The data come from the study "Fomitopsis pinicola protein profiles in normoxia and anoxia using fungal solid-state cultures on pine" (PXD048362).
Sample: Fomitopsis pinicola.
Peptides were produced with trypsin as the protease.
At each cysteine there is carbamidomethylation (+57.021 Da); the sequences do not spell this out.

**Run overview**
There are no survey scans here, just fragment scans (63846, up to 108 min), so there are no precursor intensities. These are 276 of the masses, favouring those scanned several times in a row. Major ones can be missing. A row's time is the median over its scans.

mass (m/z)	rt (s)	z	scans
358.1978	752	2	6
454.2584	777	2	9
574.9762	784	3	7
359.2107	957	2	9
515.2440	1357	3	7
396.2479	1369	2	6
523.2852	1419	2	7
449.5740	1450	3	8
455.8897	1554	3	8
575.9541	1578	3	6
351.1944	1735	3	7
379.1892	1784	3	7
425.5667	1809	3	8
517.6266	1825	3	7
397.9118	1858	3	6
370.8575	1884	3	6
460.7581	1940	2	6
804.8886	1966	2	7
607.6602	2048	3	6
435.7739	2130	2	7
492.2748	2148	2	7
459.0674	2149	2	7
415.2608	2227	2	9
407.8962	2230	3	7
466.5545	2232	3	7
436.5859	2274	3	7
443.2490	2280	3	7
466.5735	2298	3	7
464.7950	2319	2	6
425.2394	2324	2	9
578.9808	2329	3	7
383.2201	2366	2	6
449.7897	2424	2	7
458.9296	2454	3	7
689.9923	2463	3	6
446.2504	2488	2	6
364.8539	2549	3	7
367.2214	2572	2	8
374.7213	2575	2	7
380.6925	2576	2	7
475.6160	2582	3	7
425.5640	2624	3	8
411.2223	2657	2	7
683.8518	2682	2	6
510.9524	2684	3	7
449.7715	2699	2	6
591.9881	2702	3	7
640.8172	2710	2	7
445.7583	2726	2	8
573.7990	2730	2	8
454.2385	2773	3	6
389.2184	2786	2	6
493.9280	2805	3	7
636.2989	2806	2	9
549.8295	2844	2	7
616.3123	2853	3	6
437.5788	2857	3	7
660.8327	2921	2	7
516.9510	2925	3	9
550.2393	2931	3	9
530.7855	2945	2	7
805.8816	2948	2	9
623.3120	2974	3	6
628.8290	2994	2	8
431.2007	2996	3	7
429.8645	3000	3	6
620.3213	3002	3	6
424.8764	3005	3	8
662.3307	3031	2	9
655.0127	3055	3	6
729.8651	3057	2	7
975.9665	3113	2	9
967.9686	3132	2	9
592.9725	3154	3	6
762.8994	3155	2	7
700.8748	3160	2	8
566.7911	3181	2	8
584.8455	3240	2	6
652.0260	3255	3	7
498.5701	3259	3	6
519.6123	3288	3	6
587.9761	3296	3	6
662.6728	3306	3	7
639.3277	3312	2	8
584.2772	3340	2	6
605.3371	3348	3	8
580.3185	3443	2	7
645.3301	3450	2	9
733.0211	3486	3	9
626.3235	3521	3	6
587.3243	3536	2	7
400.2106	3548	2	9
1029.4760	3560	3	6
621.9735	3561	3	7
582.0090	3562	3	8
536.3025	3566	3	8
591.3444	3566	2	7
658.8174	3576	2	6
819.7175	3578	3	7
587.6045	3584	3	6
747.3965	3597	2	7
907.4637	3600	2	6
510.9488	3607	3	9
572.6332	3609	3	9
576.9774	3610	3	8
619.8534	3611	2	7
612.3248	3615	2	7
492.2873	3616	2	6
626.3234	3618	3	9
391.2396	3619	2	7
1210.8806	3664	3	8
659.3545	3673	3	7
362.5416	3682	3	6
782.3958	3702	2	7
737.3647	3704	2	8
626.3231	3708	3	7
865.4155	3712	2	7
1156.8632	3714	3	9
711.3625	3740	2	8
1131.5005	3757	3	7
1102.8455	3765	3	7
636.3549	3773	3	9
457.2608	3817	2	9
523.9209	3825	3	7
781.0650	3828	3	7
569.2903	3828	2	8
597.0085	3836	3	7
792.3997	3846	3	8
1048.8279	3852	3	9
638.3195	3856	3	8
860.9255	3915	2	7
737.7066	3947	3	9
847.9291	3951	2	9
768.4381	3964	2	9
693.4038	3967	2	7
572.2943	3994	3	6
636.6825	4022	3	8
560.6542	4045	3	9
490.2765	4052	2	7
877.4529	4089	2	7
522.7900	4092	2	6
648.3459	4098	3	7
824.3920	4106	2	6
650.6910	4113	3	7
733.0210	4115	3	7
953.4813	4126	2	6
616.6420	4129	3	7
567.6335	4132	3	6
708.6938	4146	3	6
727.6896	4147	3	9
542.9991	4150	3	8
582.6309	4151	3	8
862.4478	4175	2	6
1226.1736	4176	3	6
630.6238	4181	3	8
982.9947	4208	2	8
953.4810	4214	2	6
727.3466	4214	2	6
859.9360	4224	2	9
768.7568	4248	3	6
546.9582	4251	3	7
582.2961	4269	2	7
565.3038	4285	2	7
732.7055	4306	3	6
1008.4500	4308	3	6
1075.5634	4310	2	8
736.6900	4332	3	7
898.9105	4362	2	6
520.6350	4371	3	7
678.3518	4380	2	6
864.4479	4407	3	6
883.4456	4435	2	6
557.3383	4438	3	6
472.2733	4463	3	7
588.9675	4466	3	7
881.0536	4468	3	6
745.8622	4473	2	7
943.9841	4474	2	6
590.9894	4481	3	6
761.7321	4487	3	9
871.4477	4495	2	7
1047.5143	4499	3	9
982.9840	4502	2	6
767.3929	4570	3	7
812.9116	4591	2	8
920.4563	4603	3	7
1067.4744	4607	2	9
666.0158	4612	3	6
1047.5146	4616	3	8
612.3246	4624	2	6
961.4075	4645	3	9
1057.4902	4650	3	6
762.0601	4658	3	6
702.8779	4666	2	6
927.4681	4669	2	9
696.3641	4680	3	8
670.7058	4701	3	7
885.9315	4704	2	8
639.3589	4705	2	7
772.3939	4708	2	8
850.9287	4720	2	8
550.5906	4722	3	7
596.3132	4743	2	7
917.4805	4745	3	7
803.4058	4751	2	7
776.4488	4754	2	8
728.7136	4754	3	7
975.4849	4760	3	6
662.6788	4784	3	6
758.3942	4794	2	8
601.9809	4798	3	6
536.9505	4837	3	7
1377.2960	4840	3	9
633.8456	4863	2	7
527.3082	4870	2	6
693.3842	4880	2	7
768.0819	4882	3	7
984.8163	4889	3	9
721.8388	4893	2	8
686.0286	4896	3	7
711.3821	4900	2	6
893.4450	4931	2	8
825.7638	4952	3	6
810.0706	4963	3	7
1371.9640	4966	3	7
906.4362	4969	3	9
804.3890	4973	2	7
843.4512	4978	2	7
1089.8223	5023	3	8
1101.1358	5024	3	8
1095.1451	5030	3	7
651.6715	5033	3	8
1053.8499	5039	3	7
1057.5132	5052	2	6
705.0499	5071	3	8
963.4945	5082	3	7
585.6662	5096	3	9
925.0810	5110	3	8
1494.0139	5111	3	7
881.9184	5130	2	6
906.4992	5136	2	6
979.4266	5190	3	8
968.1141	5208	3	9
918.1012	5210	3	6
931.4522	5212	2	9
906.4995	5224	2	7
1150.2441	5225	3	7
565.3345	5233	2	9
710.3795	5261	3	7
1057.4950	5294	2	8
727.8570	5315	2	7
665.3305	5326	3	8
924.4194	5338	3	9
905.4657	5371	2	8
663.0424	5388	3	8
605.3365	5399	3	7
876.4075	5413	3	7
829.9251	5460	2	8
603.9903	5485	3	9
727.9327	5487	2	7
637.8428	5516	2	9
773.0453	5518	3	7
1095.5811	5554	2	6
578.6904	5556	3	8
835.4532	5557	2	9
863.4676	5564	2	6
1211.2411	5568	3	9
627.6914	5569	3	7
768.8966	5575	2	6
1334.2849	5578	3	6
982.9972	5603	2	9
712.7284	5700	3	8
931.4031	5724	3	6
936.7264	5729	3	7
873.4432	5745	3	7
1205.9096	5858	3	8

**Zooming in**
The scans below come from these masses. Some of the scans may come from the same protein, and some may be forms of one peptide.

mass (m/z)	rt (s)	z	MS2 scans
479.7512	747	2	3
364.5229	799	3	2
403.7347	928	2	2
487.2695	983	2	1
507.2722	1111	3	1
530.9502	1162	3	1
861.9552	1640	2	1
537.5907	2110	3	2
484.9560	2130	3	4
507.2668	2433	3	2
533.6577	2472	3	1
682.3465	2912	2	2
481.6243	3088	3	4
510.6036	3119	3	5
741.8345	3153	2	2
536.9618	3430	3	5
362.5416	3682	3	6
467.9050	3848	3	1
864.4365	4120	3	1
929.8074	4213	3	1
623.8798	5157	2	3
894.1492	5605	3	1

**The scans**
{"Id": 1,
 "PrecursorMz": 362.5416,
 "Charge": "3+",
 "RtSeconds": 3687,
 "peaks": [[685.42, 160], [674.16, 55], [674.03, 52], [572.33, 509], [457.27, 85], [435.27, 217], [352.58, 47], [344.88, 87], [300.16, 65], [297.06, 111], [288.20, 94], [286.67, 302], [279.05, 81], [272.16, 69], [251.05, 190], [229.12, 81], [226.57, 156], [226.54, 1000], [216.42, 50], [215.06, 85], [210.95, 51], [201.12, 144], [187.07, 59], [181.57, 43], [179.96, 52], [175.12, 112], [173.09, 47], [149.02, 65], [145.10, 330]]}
Fragment matches: 145.10: a2 | 173.09: b2 | 175.12: y1 | 187.07: int(AD) | 201.12: int(DL-CO) | 229.12: int(DL) | 286.67: y4²⁺ | 288.20: y2 | 300.16: int(ADL) | 435.27: y3 | 457.27: y7²⁺ | 572.33: y4 | 685.42: y5
Shortlist:
  TADLIHFLR	high, 99%
Source protein: Caprin-1 dimerization domain-containing protein (FOMPIDRAFT_1163614, S8FEH1, Fomitopsis schrenkii)

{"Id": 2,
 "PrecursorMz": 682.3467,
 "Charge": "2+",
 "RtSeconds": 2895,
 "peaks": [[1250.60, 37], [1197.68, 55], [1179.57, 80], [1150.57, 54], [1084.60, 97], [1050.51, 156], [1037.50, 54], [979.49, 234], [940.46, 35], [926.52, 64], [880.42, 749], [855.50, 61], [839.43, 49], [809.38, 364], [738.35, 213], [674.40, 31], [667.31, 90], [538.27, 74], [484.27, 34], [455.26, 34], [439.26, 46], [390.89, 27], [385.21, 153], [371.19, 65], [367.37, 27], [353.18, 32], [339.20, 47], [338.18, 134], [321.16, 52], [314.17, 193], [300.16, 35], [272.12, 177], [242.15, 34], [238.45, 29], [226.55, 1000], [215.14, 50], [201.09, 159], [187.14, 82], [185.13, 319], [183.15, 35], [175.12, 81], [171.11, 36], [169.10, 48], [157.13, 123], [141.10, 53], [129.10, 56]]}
Fragment matches: 157.13: a2 | 171.11: int(AV) | 175.12: y1 | 185.13: b2 | 201.09: int(AE) | 242.15: int(AVA) | 272.12: int(AEA) | 300.16: int(EAV) | 314.17: b3 | 321.16: y2-NH3 | 338.18: y2 | 371.19: int(AEAV) | 385.21: b4 | 484.27: b5 | 538.27: y4 | 667.31: y5 | 738.35: y6 | 809.38: y7 | 880.42: y8 | 979.49: y9 | 1050.51: y10 | 1179.57: y11 | 1250.60: y12
Shortlist:
  LAEAVAAAEAEYR	high, 99%
Source protein: Caprin-1 dimerization domain-containing protein (FOMPIDRAFT_1163614, S8FEH1, Fomitopsis schrenkii)

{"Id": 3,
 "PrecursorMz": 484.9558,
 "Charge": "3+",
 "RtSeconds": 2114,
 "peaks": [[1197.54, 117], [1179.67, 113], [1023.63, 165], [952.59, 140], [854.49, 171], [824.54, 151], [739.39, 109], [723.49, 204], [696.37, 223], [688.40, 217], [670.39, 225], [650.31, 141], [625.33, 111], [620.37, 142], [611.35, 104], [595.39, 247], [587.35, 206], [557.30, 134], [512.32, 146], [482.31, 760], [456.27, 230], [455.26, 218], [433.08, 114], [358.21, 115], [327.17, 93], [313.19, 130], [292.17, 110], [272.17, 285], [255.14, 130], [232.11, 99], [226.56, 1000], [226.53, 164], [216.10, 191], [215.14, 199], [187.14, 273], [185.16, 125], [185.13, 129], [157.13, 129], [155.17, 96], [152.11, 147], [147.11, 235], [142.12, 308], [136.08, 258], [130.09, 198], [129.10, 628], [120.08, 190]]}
Fragment matches: 187.14: a2 | 215.14: b2 | 255.14: y2-NH3 | 272.17: y2 | 358.21: int(QTK) | 482.31: y4 | 512.32: y9²⁺ | 595.39: y5 | 611.35: y11-NH3²⁺ | 670.39: y12²⁺ | 723.49: y6 | 824.54: y7 | 952.59: y8 | 1023.63: y9
Shortlist:
  LTTNAQTKLPIPR	high, 99%
Source protein: Uncharacterized protein (FOMPIDRAFT_161733, S8FP49, Fomitopsis schrenkii)

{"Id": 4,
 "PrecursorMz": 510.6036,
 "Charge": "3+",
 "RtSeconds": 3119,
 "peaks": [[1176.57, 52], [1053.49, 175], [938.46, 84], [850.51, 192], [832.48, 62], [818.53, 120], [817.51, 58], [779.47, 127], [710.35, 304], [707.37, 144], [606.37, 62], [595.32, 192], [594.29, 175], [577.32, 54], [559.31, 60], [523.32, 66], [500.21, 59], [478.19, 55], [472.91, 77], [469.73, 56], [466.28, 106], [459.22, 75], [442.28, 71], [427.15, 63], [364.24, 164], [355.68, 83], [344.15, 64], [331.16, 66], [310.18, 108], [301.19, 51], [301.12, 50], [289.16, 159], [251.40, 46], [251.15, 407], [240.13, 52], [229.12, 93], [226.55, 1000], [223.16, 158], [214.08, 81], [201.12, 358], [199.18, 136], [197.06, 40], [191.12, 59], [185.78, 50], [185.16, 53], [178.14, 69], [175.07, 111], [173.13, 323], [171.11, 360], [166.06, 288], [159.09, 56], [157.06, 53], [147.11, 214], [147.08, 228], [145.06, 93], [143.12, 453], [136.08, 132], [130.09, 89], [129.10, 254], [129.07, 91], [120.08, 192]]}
Fragment matches: 129.10: y1-H2O | 130.09: y1-NH3 | 136.08: Y immonium | 147.11: y1 | 223.16: a2 | 251.15: b2 | 289.16: y4-H2O²⁺ | 344.15: int(IDD) | 355.68: y5²⁺ | 364.24: b3 | 466.28: y3 | 469.73: y7²⁺ | 472.91: y11³⁺ | 577.32: y4-H2O | 595.32: y4 | 707.37: b6 | 710.35: y5 | 938.46: y7 | 1053.49: y8
Shortlist:
  IHLIDDLDEYRK	low, 50%
  IHLLDDLDEYRK	low, 50%
Mass alone cannot separate the I and L versions.
Source protein: Uncharacterized protein (FOMPIDRAFT_161733, S8FP49, Fomitopsis schrenkii)

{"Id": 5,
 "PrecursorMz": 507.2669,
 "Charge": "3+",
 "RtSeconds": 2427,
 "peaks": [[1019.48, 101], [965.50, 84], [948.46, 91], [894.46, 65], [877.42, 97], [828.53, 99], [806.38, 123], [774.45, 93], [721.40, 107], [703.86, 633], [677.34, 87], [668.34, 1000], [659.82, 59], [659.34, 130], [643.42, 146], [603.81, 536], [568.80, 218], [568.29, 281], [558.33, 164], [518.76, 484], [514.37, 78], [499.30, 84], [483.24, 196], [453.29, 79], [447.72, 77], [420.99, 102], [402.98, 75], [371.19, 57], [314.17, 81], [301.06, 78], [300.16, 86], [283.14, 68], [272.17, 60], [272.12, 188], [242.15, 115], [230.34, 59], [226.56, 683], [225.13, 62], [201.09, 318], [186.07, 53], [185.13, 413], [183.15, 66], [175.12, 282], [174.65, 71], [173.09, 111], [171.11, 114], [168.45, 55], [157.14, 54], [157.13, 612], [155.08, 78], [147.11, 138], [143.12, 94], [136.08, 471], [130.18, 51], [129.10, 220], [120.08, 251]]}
Compared with scan 2, the neutral mass is about 156.10 Da heavier. The peaks in common include scan 2's b2, b3 and y1. Shifted by that mass: scan 2's y6 to 894.46 (y7 here).
Fragment matches: 136.08: Y immonium | 143.12: int(AV-CO) | 157.13: a2 | 171.11: int(AV) | 173.09: int(AE-CO) | 175.12: y1 | 185.13: b2 | 201.09: int(AE) | 242.15: int(AVA) | 272.12: int(AEA) | 300.16: int(EAV) | 314.17: b3 | 371.19: int(AEAV) | 447.72: y7²⁺ | 483.24: y8²⁺ | 518.76: y9²⁺ | 568.29: y10²⁺ | 603.81: y11²⁺ | 659.34: y12-H2O²⁺ | 659.82: y12-NH3²⁺ | 668.34: y12²⁺ | 677.34: y5-NH3 | 703.86: y13²⁺ | 806.38: y6-NH3 | 877.42: y7-NH3 | 894.46: y7 | 948.46: y8-NH3 | 1019.48: y9-NH3
Shortlist:
  LAEAVAAAEAEYRR	high, 99%
Source protein: Caprin-1 dimerization domain-containing protein (FOMPIDRAFT_1163614, S8FEH1, Fomitopsis schrenkii)

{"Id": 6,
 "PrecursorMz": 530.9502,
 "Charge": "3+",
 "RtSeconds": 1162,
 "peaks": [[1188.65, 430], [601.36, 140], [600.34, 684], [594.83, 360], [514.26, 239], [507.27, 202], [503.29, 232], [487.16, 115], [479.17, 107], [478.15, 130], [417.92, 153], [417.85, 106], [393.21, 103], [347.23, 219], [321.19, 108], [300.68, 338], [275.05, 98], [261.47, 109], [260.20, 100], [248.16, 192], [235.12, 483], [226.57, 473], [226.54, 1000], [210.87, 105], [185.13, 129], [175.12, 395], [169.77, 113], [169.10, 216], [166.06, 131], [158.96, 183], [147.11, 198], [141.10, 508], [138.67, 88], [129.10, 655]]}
Fragment matches: 141.10: a2 | 169.10: b2 | 175.12: y1 | 300.68: y6²⁺ | 503.29: y5 | 507.27: y14³⁺ | 594.83: y11²⁺ | 600.34: y6 | 1188.65: y11
Shortlist:
  APPHPFESKPSVAAR	fairly high, 90%
Source protein: Uncharacterized protein (FOMPIDRAFT_161733, S8FP49, Fomitopsis schrenkii)

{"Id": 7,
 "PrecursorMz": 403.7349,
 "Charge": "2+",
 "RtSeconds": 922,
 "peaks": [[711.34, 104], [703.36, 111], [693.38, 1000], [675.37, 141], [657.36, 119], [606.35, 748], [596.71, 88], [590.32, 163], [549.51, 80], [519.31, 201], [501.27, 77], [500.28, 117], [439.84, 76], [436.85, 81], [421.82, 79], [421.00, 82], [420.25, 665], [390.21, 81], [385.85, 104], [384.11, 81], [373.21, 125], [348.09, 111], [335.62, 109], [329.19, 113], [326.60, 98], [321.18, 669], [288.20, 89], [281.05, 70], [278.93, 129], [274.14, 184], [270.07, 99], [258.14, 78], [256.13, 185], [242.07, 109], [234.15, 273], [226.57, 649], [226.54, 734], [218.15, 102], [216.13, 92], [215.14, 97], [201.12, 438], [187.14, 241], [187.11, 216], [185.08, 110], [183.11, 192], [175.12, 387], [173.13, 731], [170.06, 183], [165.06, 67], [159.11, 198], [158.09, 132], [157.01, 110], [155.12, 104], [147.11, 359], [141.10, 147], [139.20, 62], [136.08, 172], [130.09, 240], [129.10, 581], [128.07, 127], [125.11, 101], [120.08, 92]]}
Fragment matches: 129.10: y1-H2O | 130.09: y1-NH3 | 147.11: y1 | 159.11: int(SV-CO) | 173.13: a2 | 183.11: b2-H2O | 187.11: int(SV) | 201.12: b2 | 216.13: y2-H2O | 234.15: y2 | 256.13: int(SSV-H2O) | 274.14: int(SSV) | 321.18: y3 | 373.21: int(SSVV) | 420.25: y4 | 519.31: y5 | 606.35: y6 | 675.37: y7-H2O | 693.38: y7
Shortlist:
  LSSVVSSK	high, 99%
Source protein: Uncharacterized protein (FOMPIDRAFT_161733, S8FP49, Fomitopsis schrenkii)

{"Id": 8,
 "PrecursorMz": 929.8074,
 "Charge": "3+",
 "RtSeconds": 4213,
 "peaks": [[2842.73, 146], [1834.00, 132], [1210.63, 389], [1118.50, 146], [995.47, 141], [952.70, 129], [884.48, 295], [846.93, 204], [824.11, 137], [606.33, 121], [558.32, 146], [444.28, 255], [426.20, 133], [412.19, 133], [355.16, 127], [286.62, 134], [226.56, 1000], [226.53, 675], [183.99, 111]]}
Fragment matches: 355.16: b4-H2O | 426.20: b5-H2O | 444.28: y4 | 846.93: y16²⁺ | 884.48: y8 | 1210.63: y11
Shortlist:
  EGSVAPELIAQPEGQAPQTPVEDPSLK	low, 60%
Source protein: Caprin-1 dimerization domain-containing protein (FOMPIDRAFT_1163614, S8FEH1, Fomitopsis schrenkii), if the peptide is right

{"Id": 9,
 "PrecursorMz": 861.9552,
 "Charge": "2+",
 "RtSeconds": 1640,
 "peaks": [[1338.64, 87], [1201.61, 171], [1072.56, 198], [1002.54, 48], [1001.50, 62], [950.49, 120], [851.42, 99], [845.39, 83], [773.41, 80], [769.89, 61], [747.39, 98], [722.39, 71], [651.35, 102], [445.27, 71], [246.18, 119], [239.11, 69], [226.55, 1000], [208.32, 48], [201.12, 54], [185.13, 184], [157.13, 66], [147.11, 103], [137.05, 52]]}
Fragment matches: 147.11: y1 | 157.13: a2 | 185.13: b2 | 201.12: int(VT) | 239.11: int(TH) | 246.18: y2 | 445.27: y4 | 651.35: b6 | 722.39: b7 | 769.89: y14²⁺ | 773.41: y7 | 851.42: b8 | 950.49: b9 | 1072.56: y10 | 1201.61: y11 | 1338.64: y12
Shortlist:
  AIVTHEAEVAQEQAVK	high, 99%
Source protein: Caprin-1 dimerization domain-containing protein (FOMPIDRAFT_1163614, S8FEH1, Fomitopsis schrenkii)

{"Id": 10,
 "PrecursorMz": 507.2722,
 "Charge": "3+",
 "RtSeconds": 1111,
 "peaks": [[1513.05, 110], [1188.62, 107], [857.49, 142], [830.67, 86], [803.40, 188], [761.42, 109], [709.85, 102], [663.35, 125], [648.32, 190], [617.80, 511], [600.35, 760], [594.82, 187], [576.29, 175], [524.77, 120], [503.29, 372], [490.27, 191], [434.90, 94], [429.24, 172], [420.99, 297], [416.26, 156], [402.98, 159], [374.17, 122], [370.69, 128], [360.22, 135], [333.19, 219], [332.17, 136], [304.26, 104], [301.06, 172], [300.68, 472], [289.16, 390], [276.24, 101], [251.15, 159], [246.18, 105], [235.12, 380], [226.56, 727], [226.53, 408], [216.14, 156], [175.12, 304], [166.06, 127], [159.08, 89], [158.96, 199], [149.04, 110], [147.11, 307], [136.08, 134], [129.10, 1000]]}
Compared with scan 6, the neutral mass is about 71.03 Da lighter. Shared peaks include that scan's y1, y5, y6, y6²⁺ and y11²⁺.
Fragment matches: 175.12: y1 | 300.68: y6²⁺ | 332.17: b3 | 374.17: int(PFE) | 416.26: y4 | 503.29: y5 | 576.29: b5 | 594.82: y11²⁺ | 600.35: y6 | 663.35: y12²⁺ | 1188.62: y11
Shortlist:
  PPHPFESKPSVAAR	high, 98%
Source protein: Uncharacterized protein (FOMPIDRAFT_161733, S8FP49, Fomitopsis schrenkii)

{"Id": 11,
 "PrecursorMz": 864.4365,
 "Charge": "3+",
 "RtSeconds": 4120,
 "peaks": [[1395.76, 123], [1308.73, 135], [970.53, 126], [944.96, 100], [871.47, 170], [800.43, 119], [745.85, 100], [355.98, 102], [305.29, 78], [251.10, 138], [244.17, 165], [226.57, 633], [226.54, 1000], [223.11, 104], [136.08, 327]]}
Fragment matches: 136.08: Y immonium | 223.11: a2 | 244.17: y2 | 251.10: b2 | 800.43: y7 | 871.47: y8 | 970.53: y9 | 1308.73: y12 | 1395.76: y13
Shortlist:
  YSVGEQFFTHSPQLVASNQNLPK	fairly high, 90%
Source protein: Actin protein Arp4p (FOMPIDRAFT_128928, S8FNM8, Fomitopsis schrenkii)

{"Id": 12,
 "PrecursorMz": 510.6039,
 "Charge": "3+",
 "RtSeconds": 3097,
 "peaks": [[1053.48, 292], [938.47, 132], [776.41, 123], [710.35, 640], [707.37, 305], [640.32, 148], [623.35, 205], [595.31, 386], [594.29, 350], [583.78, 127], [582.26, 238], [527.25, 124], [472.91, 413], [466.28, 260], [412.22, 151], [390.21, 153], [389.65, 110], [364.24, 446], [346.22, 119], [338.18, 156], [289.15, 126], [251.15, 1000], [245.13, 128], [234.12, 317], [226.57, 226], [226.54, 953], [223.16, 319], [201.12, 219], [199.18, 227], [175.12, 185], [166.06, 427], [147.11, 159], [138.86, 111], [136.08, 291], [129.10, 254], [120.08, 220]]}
Fragment matches: 129.10: y1-H2O | 136.08: Y immonium | 147.11: y1 | 223.16: a2 | 251.15: b2 | 289.15: y4-H2O²⁺ | 346.22: b3-H2O | 364.24: b3 | 412.22: y6²⁺ | 466.28: y3 | 472.91: y11³⁺ | 527.25: y8²⁺ | 583.78: y9²⁺ | 595.31: y4 | 640.32: y10²⁺ | 707.37: b6 | 710.35: y5 | 938.47: y7 | 1053.48: y8
Shortlist:
  IHLIDDLDEYRK	low, 50%
  IHLLDDLDEYRK	low, 50%
Mass alone cannot separate the I and L versions.
Source protein: Uncharacterized protein (FOMPIDRAFT_161733, S8FP49, Fomitopsis schrenkii)

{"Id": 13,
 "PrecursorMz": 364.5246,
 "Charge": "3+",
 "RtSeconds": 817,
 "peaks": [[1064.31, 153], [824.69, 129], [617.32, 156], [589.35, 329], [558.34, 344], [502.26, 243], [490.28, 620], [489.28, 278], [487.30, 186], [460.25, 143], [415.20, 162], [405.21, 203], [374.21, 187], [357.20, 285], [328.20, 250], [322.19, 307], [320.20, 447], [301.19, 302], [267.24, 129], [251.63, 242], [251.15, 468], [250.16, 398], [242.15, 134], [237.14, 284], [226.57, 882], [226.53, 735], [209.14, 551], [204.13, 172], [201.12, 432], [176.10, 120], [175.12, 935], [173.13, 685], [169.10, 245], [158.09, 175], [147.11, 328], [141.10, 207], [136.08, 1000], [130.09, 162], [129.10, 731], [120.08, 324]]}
Fragment matches: 158.09: y1-NH3 | 175.12: y1 | 251.15: b2 | 251.63: y4²⁺ | 322.19: b3 | 405.21: y3 | 502.26: y4
Shortlist:
  IHAPGNPTER	fairly high, 85%
Source protein: Actin protein Arp4p (FOMPIDRAFT_128928, S8FNM8, Fomitopsis schrenkii)

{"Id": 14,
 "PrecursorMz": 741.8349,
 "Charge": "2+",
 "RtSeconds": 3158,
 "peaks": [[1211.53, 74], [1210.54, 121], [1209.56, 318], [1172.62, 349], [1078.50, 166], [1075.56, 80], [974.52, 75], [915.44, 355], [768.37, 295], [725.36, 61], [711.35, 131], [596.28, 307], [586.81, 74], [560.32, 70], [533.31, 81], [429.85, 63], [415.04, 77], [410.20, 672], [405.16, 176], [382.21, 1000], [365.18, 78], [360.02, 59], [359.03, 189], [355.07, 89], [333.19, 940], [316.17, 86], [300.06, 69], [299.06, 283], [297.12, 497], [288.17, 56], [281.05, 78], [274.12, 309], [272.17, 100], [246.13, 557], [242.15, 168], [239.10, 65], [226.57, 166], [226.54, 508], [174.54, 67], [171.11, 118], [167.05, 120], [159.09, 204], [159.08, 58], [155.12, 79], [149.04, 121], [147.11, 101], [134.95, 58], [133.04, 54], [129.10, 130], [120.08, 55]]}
Fragment matches: 120.08: F immonium | 133.04: a1 | 246.13: a2 | 272.17: y2 | 274.12: b2 | 405.16: b3 | 711.35: y6 | 768.37: y7 | 915.44: y8 | 1078.50: y9 | 1209.56: y10
Shortlist:
  CIMYFGPNNNPR	high, 99%
Source protein: Uncharacterized protein (FOMPIDRAFT_161733, S8FP49, Fomitopsis schrenkii)

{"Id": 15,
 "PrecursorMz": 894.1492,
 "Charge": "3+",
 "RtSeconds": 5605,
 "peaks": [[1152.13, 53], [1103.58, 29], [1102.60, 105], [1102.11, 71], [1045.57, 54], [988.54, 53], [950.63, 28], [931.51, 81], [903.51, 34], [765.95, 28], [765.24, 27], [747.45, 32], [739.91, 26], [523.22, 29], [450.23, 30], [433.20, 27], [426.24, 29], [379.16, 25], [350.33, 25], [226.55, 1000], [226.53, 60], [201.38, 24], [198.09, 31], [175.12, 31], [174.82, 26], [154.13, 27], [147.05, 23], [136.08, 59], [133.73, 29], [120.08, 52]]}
Fragment matches: 120.08: F immonium | 136.08: Y immonium | 175.12: y1 | 198.09: b3-H2O | 379.16: b4 | 931.51: y18²⁺ | 1045.57: y20²⁺ | 1102.11: y21²⁺
Shortlist:
  GSAYVIDIGSSTASVTPVIDGFVLRR	low, 60%
Source protein: Actin protein Arp4p (FOMPIDRAFT_128928, S8FNM8, Fomitopsis schrenkii), if the peptide is right

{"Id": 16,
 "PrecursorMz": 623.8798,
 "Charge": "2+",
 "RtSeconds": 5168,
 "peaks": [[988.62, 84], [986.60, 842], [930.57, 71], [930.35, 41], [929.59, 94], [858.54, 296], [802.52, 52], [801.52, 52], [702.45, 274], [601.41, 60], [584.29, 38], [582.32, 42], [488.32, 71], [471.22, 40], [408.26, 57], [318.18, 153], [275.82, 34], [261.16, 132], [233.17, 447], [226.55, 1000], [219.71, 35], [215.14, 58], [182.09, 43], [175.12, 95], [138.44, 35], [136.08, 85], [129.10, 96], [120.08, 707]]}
Fragment matches: 120.08: F immonium | 175.12: y1 | 215.14: int(TL) | 233.17: a2 | 261.16: b2 | 318.18: b3 | 488.32: y4 | 601.41: y5 | 702.45: y6 | 801.52: y7 | 858.54: y8 | 929.59: y9 | 986.60: y10
Shortlist:
  FLGAGVTLSLLR	high, 99%
Source protein: Uncharacterized protein (FOMPIDRAFT_161733, S8FP49, Fomitopsis schrenkii)

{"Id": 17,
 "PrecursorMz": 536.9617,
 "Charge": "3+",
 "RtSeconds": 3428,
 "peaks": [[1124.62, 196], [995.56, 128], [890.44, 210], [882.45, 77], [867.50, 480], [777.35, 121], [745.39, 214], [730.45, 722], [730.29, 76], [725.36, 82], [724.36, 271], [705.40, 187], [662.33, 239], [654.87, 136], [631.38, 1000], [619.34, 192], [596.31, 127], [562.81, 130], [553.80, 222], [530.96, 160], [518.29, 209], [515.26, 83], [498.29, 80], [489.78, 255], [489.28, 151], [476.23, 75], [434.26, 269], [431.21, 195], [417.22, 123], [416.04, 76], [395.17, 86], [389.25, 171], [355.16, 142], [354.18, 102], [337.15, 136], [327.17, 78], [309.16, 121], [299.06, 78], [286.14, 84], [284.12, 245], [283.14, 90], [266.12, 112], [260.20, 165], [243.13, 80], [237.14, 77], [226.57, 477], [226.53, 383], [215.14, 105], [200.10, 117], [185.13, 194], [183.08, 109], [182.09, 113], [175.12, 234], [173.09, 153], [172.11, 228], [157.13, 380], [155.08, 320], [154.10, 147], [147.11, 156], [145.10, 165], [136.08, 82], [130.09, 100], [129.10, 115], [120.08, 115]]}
Fragment matches: 145.10: int(AT-CO) | 155.08: int(AT-H2O) | 172.11: a2 | 173.09: int(AT) | 175.12: y1 | 182.09: b2-H2O | 183.08: b2-NH3 | 200.10: b2 | 215.14: int(TL) | 237.14: int(HV) | 243.13: int(IE) | 283.14: b3-H2O | 284.12: b3-NH3 | 354.18: b4-H2O | 355.16: b4-NH3 | 389.25: y3 | 395.17: int(EQH) | 431.21: b8-H2O²⁺ | 434.26: y7²⁺ | 489.28: y8-H2O²⁺ | 489.78: y8-NH3²⁺ | 518.29: y4 | 530.96: precursor-H2O³⁺ | 553.80: y9-H2O²⁺ | 562.81: y9²⁺ | 596.31: b6-H2O | 619.34: y10²⁺ | 631.38: y5 | 654.87: y11²⁺ | 705.40: y12²⁺ | 724.36: b7-H2O | 730.45: y6 | 867.50: y7 | 995.56: y8 | 1124.62: y9
Shortlist:
  QATAIEQHVLETLR	high, 99%
Source protein: Uncharacterized protein (FOMPIDRAFT_161733, S8FP49, Fomitopsis schrenkii)
Further peaks fit a co-eluting peptide: AILDFPNER [z=2] - 185.13: b2 | 515.26: y4 | 662.33: y5 | 777.35: y6 | 890.44: y7

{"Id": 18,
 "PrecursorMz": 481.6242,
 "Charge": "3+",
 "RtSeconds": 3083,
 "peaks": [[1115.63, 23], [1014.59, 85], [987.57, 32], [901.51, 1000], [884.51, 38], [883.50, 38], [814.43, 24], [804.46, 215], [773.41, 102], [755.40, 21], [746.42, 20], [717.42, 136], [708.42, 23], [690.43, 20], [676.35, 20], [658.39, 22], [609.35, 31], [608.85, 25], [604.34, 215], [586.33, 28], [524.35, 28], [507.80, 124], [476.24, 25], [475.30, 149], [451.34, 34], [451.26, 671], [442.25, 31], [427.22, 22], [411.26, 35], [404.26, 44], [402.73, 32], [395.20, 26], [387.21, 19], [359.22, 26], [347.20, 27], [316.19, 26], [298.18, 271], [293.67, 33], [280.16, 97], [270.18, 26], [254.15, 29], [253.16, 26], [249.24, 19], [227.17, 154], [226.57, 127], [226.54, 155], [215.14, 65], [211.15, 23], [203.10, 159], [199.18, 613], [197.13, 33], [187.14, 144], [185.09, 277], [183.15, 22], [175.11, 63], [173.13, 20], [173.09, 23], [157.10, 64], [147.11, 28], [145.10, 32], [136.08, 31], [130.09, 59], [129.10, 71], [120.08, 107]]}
Fragment matches: 129.10: y1-H2O | 130.09: y1-NH3 | 147.11: y1 | 157.10: int(PS-CO) | 175.11: int(TT-CO) | 183.15: int(LP-CO) | 185.09: int(PS) | 187.14: int(LT-CO) | 197.13: int(LT-H2O) | 199.18: a2 | 203.10: int(TT) | 211.15: int(LP) | 215.14: int(LT) | 227.17: b2 | 280.16: int(LPS-H2O) | 293.67: y5-H2O²⁺ | 298.18: int(LPS) | 316.19: int(LTT) | 359.22: y6²⁺ | 402.73: y7²⁺ | 404.26: y3 | 411.26: b4-H2O | 427.22: int(PSLE) | 442.25: y8-H2O²⁺ | 451.26: y8²⁺ | 475.30: y4 | 507.80: y9²⁺ | 524.35: b5-H2O | 586.33: y5-H2O | 604.34: y5 | 608.85: y11²⁺ | 609.35: y11²⁺+i | 717.42: y6 | 804.46: y7 | 883.50: y8-H2O | 901.51: y8 | 1014.59: y9 | 1115.63: y10
Shortlist:
  LLTTLPSLEATRK	high, 99%
Source protein: Caprin-1 dimerization domain-containing protein (FOMPIDRAFT_1163614, S8FEH1, Fomitopsis schrenkii)

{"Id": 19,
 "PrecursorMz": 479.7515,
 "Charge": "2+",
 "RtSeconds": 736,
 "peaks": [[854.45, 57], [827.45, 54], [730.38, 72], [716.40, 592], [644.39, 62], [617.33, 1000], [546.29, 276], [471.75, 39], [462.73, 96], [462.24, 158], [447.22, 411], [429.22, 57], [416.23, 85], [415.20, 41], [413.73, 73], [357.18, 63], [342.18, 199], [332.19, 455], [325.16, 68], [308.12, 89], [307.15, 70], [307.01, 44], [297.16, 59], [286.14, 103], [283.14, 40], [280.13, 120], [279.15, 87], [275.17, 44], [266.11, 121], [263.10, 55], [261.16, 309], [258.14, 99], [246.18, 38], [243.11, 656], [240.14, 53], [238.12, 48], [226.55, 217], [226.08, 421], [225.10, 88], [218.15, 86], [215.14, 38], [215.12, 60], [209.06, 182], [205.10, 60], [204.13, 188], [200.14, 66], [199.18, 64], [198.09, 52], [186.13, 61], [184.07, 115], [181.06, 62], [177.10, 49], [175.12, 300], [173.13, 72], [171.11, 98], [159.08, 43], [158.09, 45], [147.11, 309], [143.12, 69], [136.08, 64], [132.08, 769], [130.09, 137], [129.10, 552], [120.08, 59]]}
Fragment matches: 129.10: y1-H2O | 130.09: y1-NH3 | 143.12: int(VA-CO) | 147.11: y1 | 171.11: int(VA) | 186.13: y2-H2O | 204.13: y2 | 215.12: a2 | 225.10: b2-H2O | 226.08: b2-NH3 | 243.11: b2 | 261.16: y3 | 286.14: int(AVD) | 332.19: y4 | 342.18: b3 | 357.18: int(AVDA) | 413.73: y9-H2O²⁺ | 447.22: y5 | 546.29: y6 | 617.33: y7 | 716.40: y8
Shortlist:
  NQVAVDAGGK	high, 99%
Source protein: Uncharacterized protein (FOMPIDRAFT_161733, S8FP49, Fomitopsis schrenkii)

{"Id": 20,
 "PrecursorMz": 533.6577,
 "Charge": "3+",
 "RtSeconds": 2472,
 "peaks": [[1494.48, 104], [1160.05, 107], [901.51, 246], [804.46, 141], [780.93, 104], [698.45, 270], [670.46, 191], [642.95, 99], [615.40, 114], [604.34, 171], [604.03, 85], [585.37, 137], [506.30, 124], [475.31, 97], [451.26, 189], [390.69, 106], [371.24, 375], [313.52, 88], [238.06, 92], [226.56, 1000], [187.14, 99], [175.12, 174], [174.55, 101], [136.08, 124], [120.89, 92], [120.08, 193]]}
Relative to scan 18, the neutral mass is about 156.10 Da heavier. Recurring here: that scan's y5, y7, y8 and y8²⁺.
Fragment matches: 451.26: y8²⁺ | 585.37: b5 | 604.34: y5 | 670.46: a6 | 698.45: b6 | 804.46: y7 | 901.51: y8
Shortlist:
  RLLTTLPSLEATRK	fairly high, 90%
Source protein: Caprin-1 dimerization domain-containing protein (FOMPIDRAFT_1163614, S8FEH1, Fomitopsis schrenkii)

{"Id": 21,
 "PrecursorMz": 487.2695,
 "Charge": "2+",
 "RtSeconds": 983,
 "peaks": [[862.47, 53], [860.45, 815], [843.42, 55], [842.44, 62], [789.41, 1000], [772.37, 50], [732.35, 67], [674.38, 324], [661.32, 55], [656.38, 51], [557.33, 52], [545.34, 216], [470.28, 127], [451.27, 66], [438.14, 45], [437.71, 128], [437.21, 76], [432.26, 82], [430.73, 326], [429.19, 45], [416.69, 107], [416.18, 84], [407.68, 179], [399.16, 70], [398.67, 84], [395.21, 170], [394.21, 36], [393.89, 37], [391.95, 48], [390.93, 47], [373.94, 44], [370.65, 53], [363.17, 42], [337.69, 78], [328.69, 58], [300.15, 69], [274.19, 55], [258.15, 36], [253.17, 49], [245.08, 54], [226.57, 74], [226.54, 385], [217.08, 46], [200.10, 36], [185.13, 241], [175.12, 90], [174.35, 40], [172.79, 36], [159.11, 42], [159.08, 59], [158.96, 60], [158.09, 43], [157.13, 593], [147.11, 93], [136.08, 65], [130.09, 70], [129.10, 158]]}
Fragment matches: 129.10: y1-H2O | 130.09: y1-NH3 | 147.11: y1 | 157.13: a2 | 185.13: b2 | 217.08: int(DE-CO) | 245.08: int(DE) | 258.15: y2-H2O | 300.15: b3 | 328.69: y5-H2O²⁺ | 337.69: y5²⁺ | 395.21: y6²⁺ | 429.19: b4 | 430.73: y7²⁺ | 432.26: y3 | 545.34: y4 | 656.38: y5-H2O | 674.38: y5 | 789.41: y6 | 842.44: y7-H2O | 843.42: y7-NH3 | 860.45: y7
Shortlist:
  LADELREK	high, 99%
Source protein: Uncharacterized protein (FOMPIDRAFT_161733, S8FP49, Fomitopsis schrenkii)

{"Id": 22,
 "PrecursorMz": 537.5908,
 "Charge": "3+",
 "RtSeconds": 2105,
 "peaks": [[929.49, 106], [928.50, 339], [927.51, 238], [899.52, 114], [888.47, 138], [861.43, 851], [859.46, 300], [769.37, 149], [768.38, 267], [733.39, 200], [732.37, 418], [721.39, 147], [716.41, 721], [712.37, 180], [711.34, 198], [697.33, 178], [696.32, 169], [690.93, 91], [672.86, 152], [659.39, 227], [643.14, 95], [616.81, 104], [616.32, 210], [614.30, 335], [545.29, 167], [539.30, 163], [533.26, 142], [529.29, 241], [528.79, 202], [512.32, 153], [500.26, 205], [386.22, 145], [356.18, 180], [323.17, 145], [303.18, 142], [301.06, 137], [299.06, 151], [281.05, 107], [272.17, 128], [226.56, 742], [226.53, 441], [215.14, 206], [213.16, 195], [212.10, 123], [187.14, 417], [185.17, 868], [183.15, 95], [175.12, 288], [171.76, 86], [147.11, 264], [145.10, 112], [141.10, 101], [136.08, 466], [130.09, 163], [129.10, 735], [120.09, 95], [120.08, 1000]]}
Against scan 14, this peptide measures about 128.10 Da heavier. Recurring here: scan 14's y2 and y7. Shifted by that mass: that scan's b3 to 533.26 (b4 here).
Fragment matches: 120.08: F immonium | 136.08: Y immonium | 175.12: y1 | 272.17: y2 | 356.18: y6²⁺ | 386.22: y3 | 500.26: y4 | 533.26: b4 | 614.30: y5 | 696.32: b5 | 768.38: y7
Shortlist:
  KCIMYFGPNNNPR	high, 99%
Source protein: Uncharacterized protein (FOMPIDRAFT_161733, S8FP49, Fomitopsis schrenkii)

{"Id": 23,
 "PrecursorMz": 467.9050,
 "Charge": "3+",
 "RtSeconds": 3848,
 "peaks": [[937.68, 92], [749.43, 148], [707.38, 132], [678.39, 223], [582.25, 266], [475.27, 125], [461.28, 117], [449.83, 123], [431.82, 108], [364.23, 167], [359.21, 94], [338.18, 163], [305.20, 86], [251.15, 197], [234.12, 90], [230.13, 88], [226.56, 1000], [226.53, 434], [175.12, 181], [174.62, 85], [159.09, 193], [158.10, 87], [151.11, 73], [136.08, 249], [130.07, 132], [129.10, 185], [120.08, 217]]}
Fragment matches: 136.08: Y immonium | 175.12: y1 | 251.15: b2 | 338.18: y2 | 364.23: b3 | 582.25: y4 | 707.38: b6
Shortlist:
  IHLIDDLDEYR	low, 50%
  IHLLDDLDEYR	low, 50%
Mass alone cannot separate the I and L versions.
Source protein: Uncharacterized protein (FOMPIDRAFT_161733, S8FP49, Fomitopsis schrenkii)

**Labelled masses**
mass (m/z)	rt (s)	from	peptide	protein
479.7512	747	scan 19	NQVAVDAGGK	Uncharacterized protein (S8FP49)
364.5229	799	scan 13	IHAPGNPTER	Actin protein Arp4p (S8FNM8)
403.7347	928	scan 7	LSSVVSSK	Uncharacterized protein (S8FP49)
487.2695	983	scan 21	LADELREK	Uncharacterized protein (S8FP49)
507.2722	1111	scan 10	PPHPFESKPSVAAR	Uncharacterized protein (S8FP49)
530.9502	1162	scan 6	APPHPFESKPSVAAR	Uncharacterized protein (S8FP49)
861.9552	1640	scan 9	AIVTHEAEVAQEQAVK	Caprin-1 dimerization domain-containing protein (S8FEH1)
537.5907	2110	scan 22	KCIMYFGPNNNPR	Uncharacterized protein (S8FP49)
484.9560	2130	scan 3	LTTNAQTKLPIPR	Uncharacterized protein (S8FP49)
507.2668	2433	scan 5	LAEAVAAAEAEYRR	Caprin-1 dimerization domain-containing protein (S8FEH1)
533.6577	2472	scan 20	RLLTTLPSLEATRK	Caprin-1 dimerization domain-containing protein (S8FEH1)
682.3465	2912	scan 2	LAEAVAAAEAEYR	Caprin-1 dimerization domain-containing protein (S8FEH1)
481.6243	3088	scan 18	LLTTLPSLEATRK	Caprin-1 dimerization domain-containing protein (S8FEH1)
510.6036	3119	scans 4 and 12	IHLIDDLDEYRK (I or L uncertain)	Uncharacterized protein (S8FP49)
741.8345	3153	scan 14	CIMYFGPNNNPR	Uncharacterized protein (S8FP49)
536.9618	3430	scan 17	QATAIEQHVLETLR	Uncharacterized protein (S8FP49)
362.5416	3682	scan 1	TADLIHFLR	Caprin-1 dimerization domain-containing protein (S8FEH1)
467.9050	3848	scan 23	IHLIDDLDEYR (I or L uncertain)	Uncharacterized protein (S8FP49)
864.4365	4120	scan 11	YSVGEQFFTHSPQLVASNQNLPK	Actin protein Arp4p (S8FNM8)
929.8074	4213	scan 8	EGSVAPELIAQPEGQAPQTPVEDPSLK (uncertain)	Caprin-1 dimerization domain-containing protein (S8FEH1), if the peptide is right
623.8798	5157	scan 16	FLGAGVTLSLLR	Uncharacterized protein (S8FP49)
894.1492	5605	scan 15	GSAYVIDIGSSTASVTPVIDGFVLRR (uncertain)	Actin protein Arp4p (S8FNM8), if the peptide is right

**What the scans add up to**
- Scans 1, 2, 5, 9, 18 and 20: 6 peptides of Caprin-1 dimerization domain-containing protein (FOMPIDRAFT_1163614, S8FEH1, Fomitopsis schrenkii). These scans cover residues 130-143, 151-166, 178-191 and 193-201 of its 612 residues. Scan 8 may belong here too.
- Scans 3, 4, 6, 7, 10, 12, 14, 16, 17, 19, 21, 22 and 23: 12 peptides of Uncharacterized protein (FOMPIDRAFT_161733, S8FP49, Fomitopsis schrenkii). These scans cover residues 2-16, 19-26, 84-97, 107-118, 187-199, 211-223, 230-251 and 264-271 of its 732 residues.
- Scans 11 and 13: 2 peptides of Actin protein Arp4p (FOMPIDRAFT_128928, S8FNM8, Fomitopsis schrenkii). These scans cover residues 326-348 and 421-430 of its 470 residues. Scan 15 may belong here too.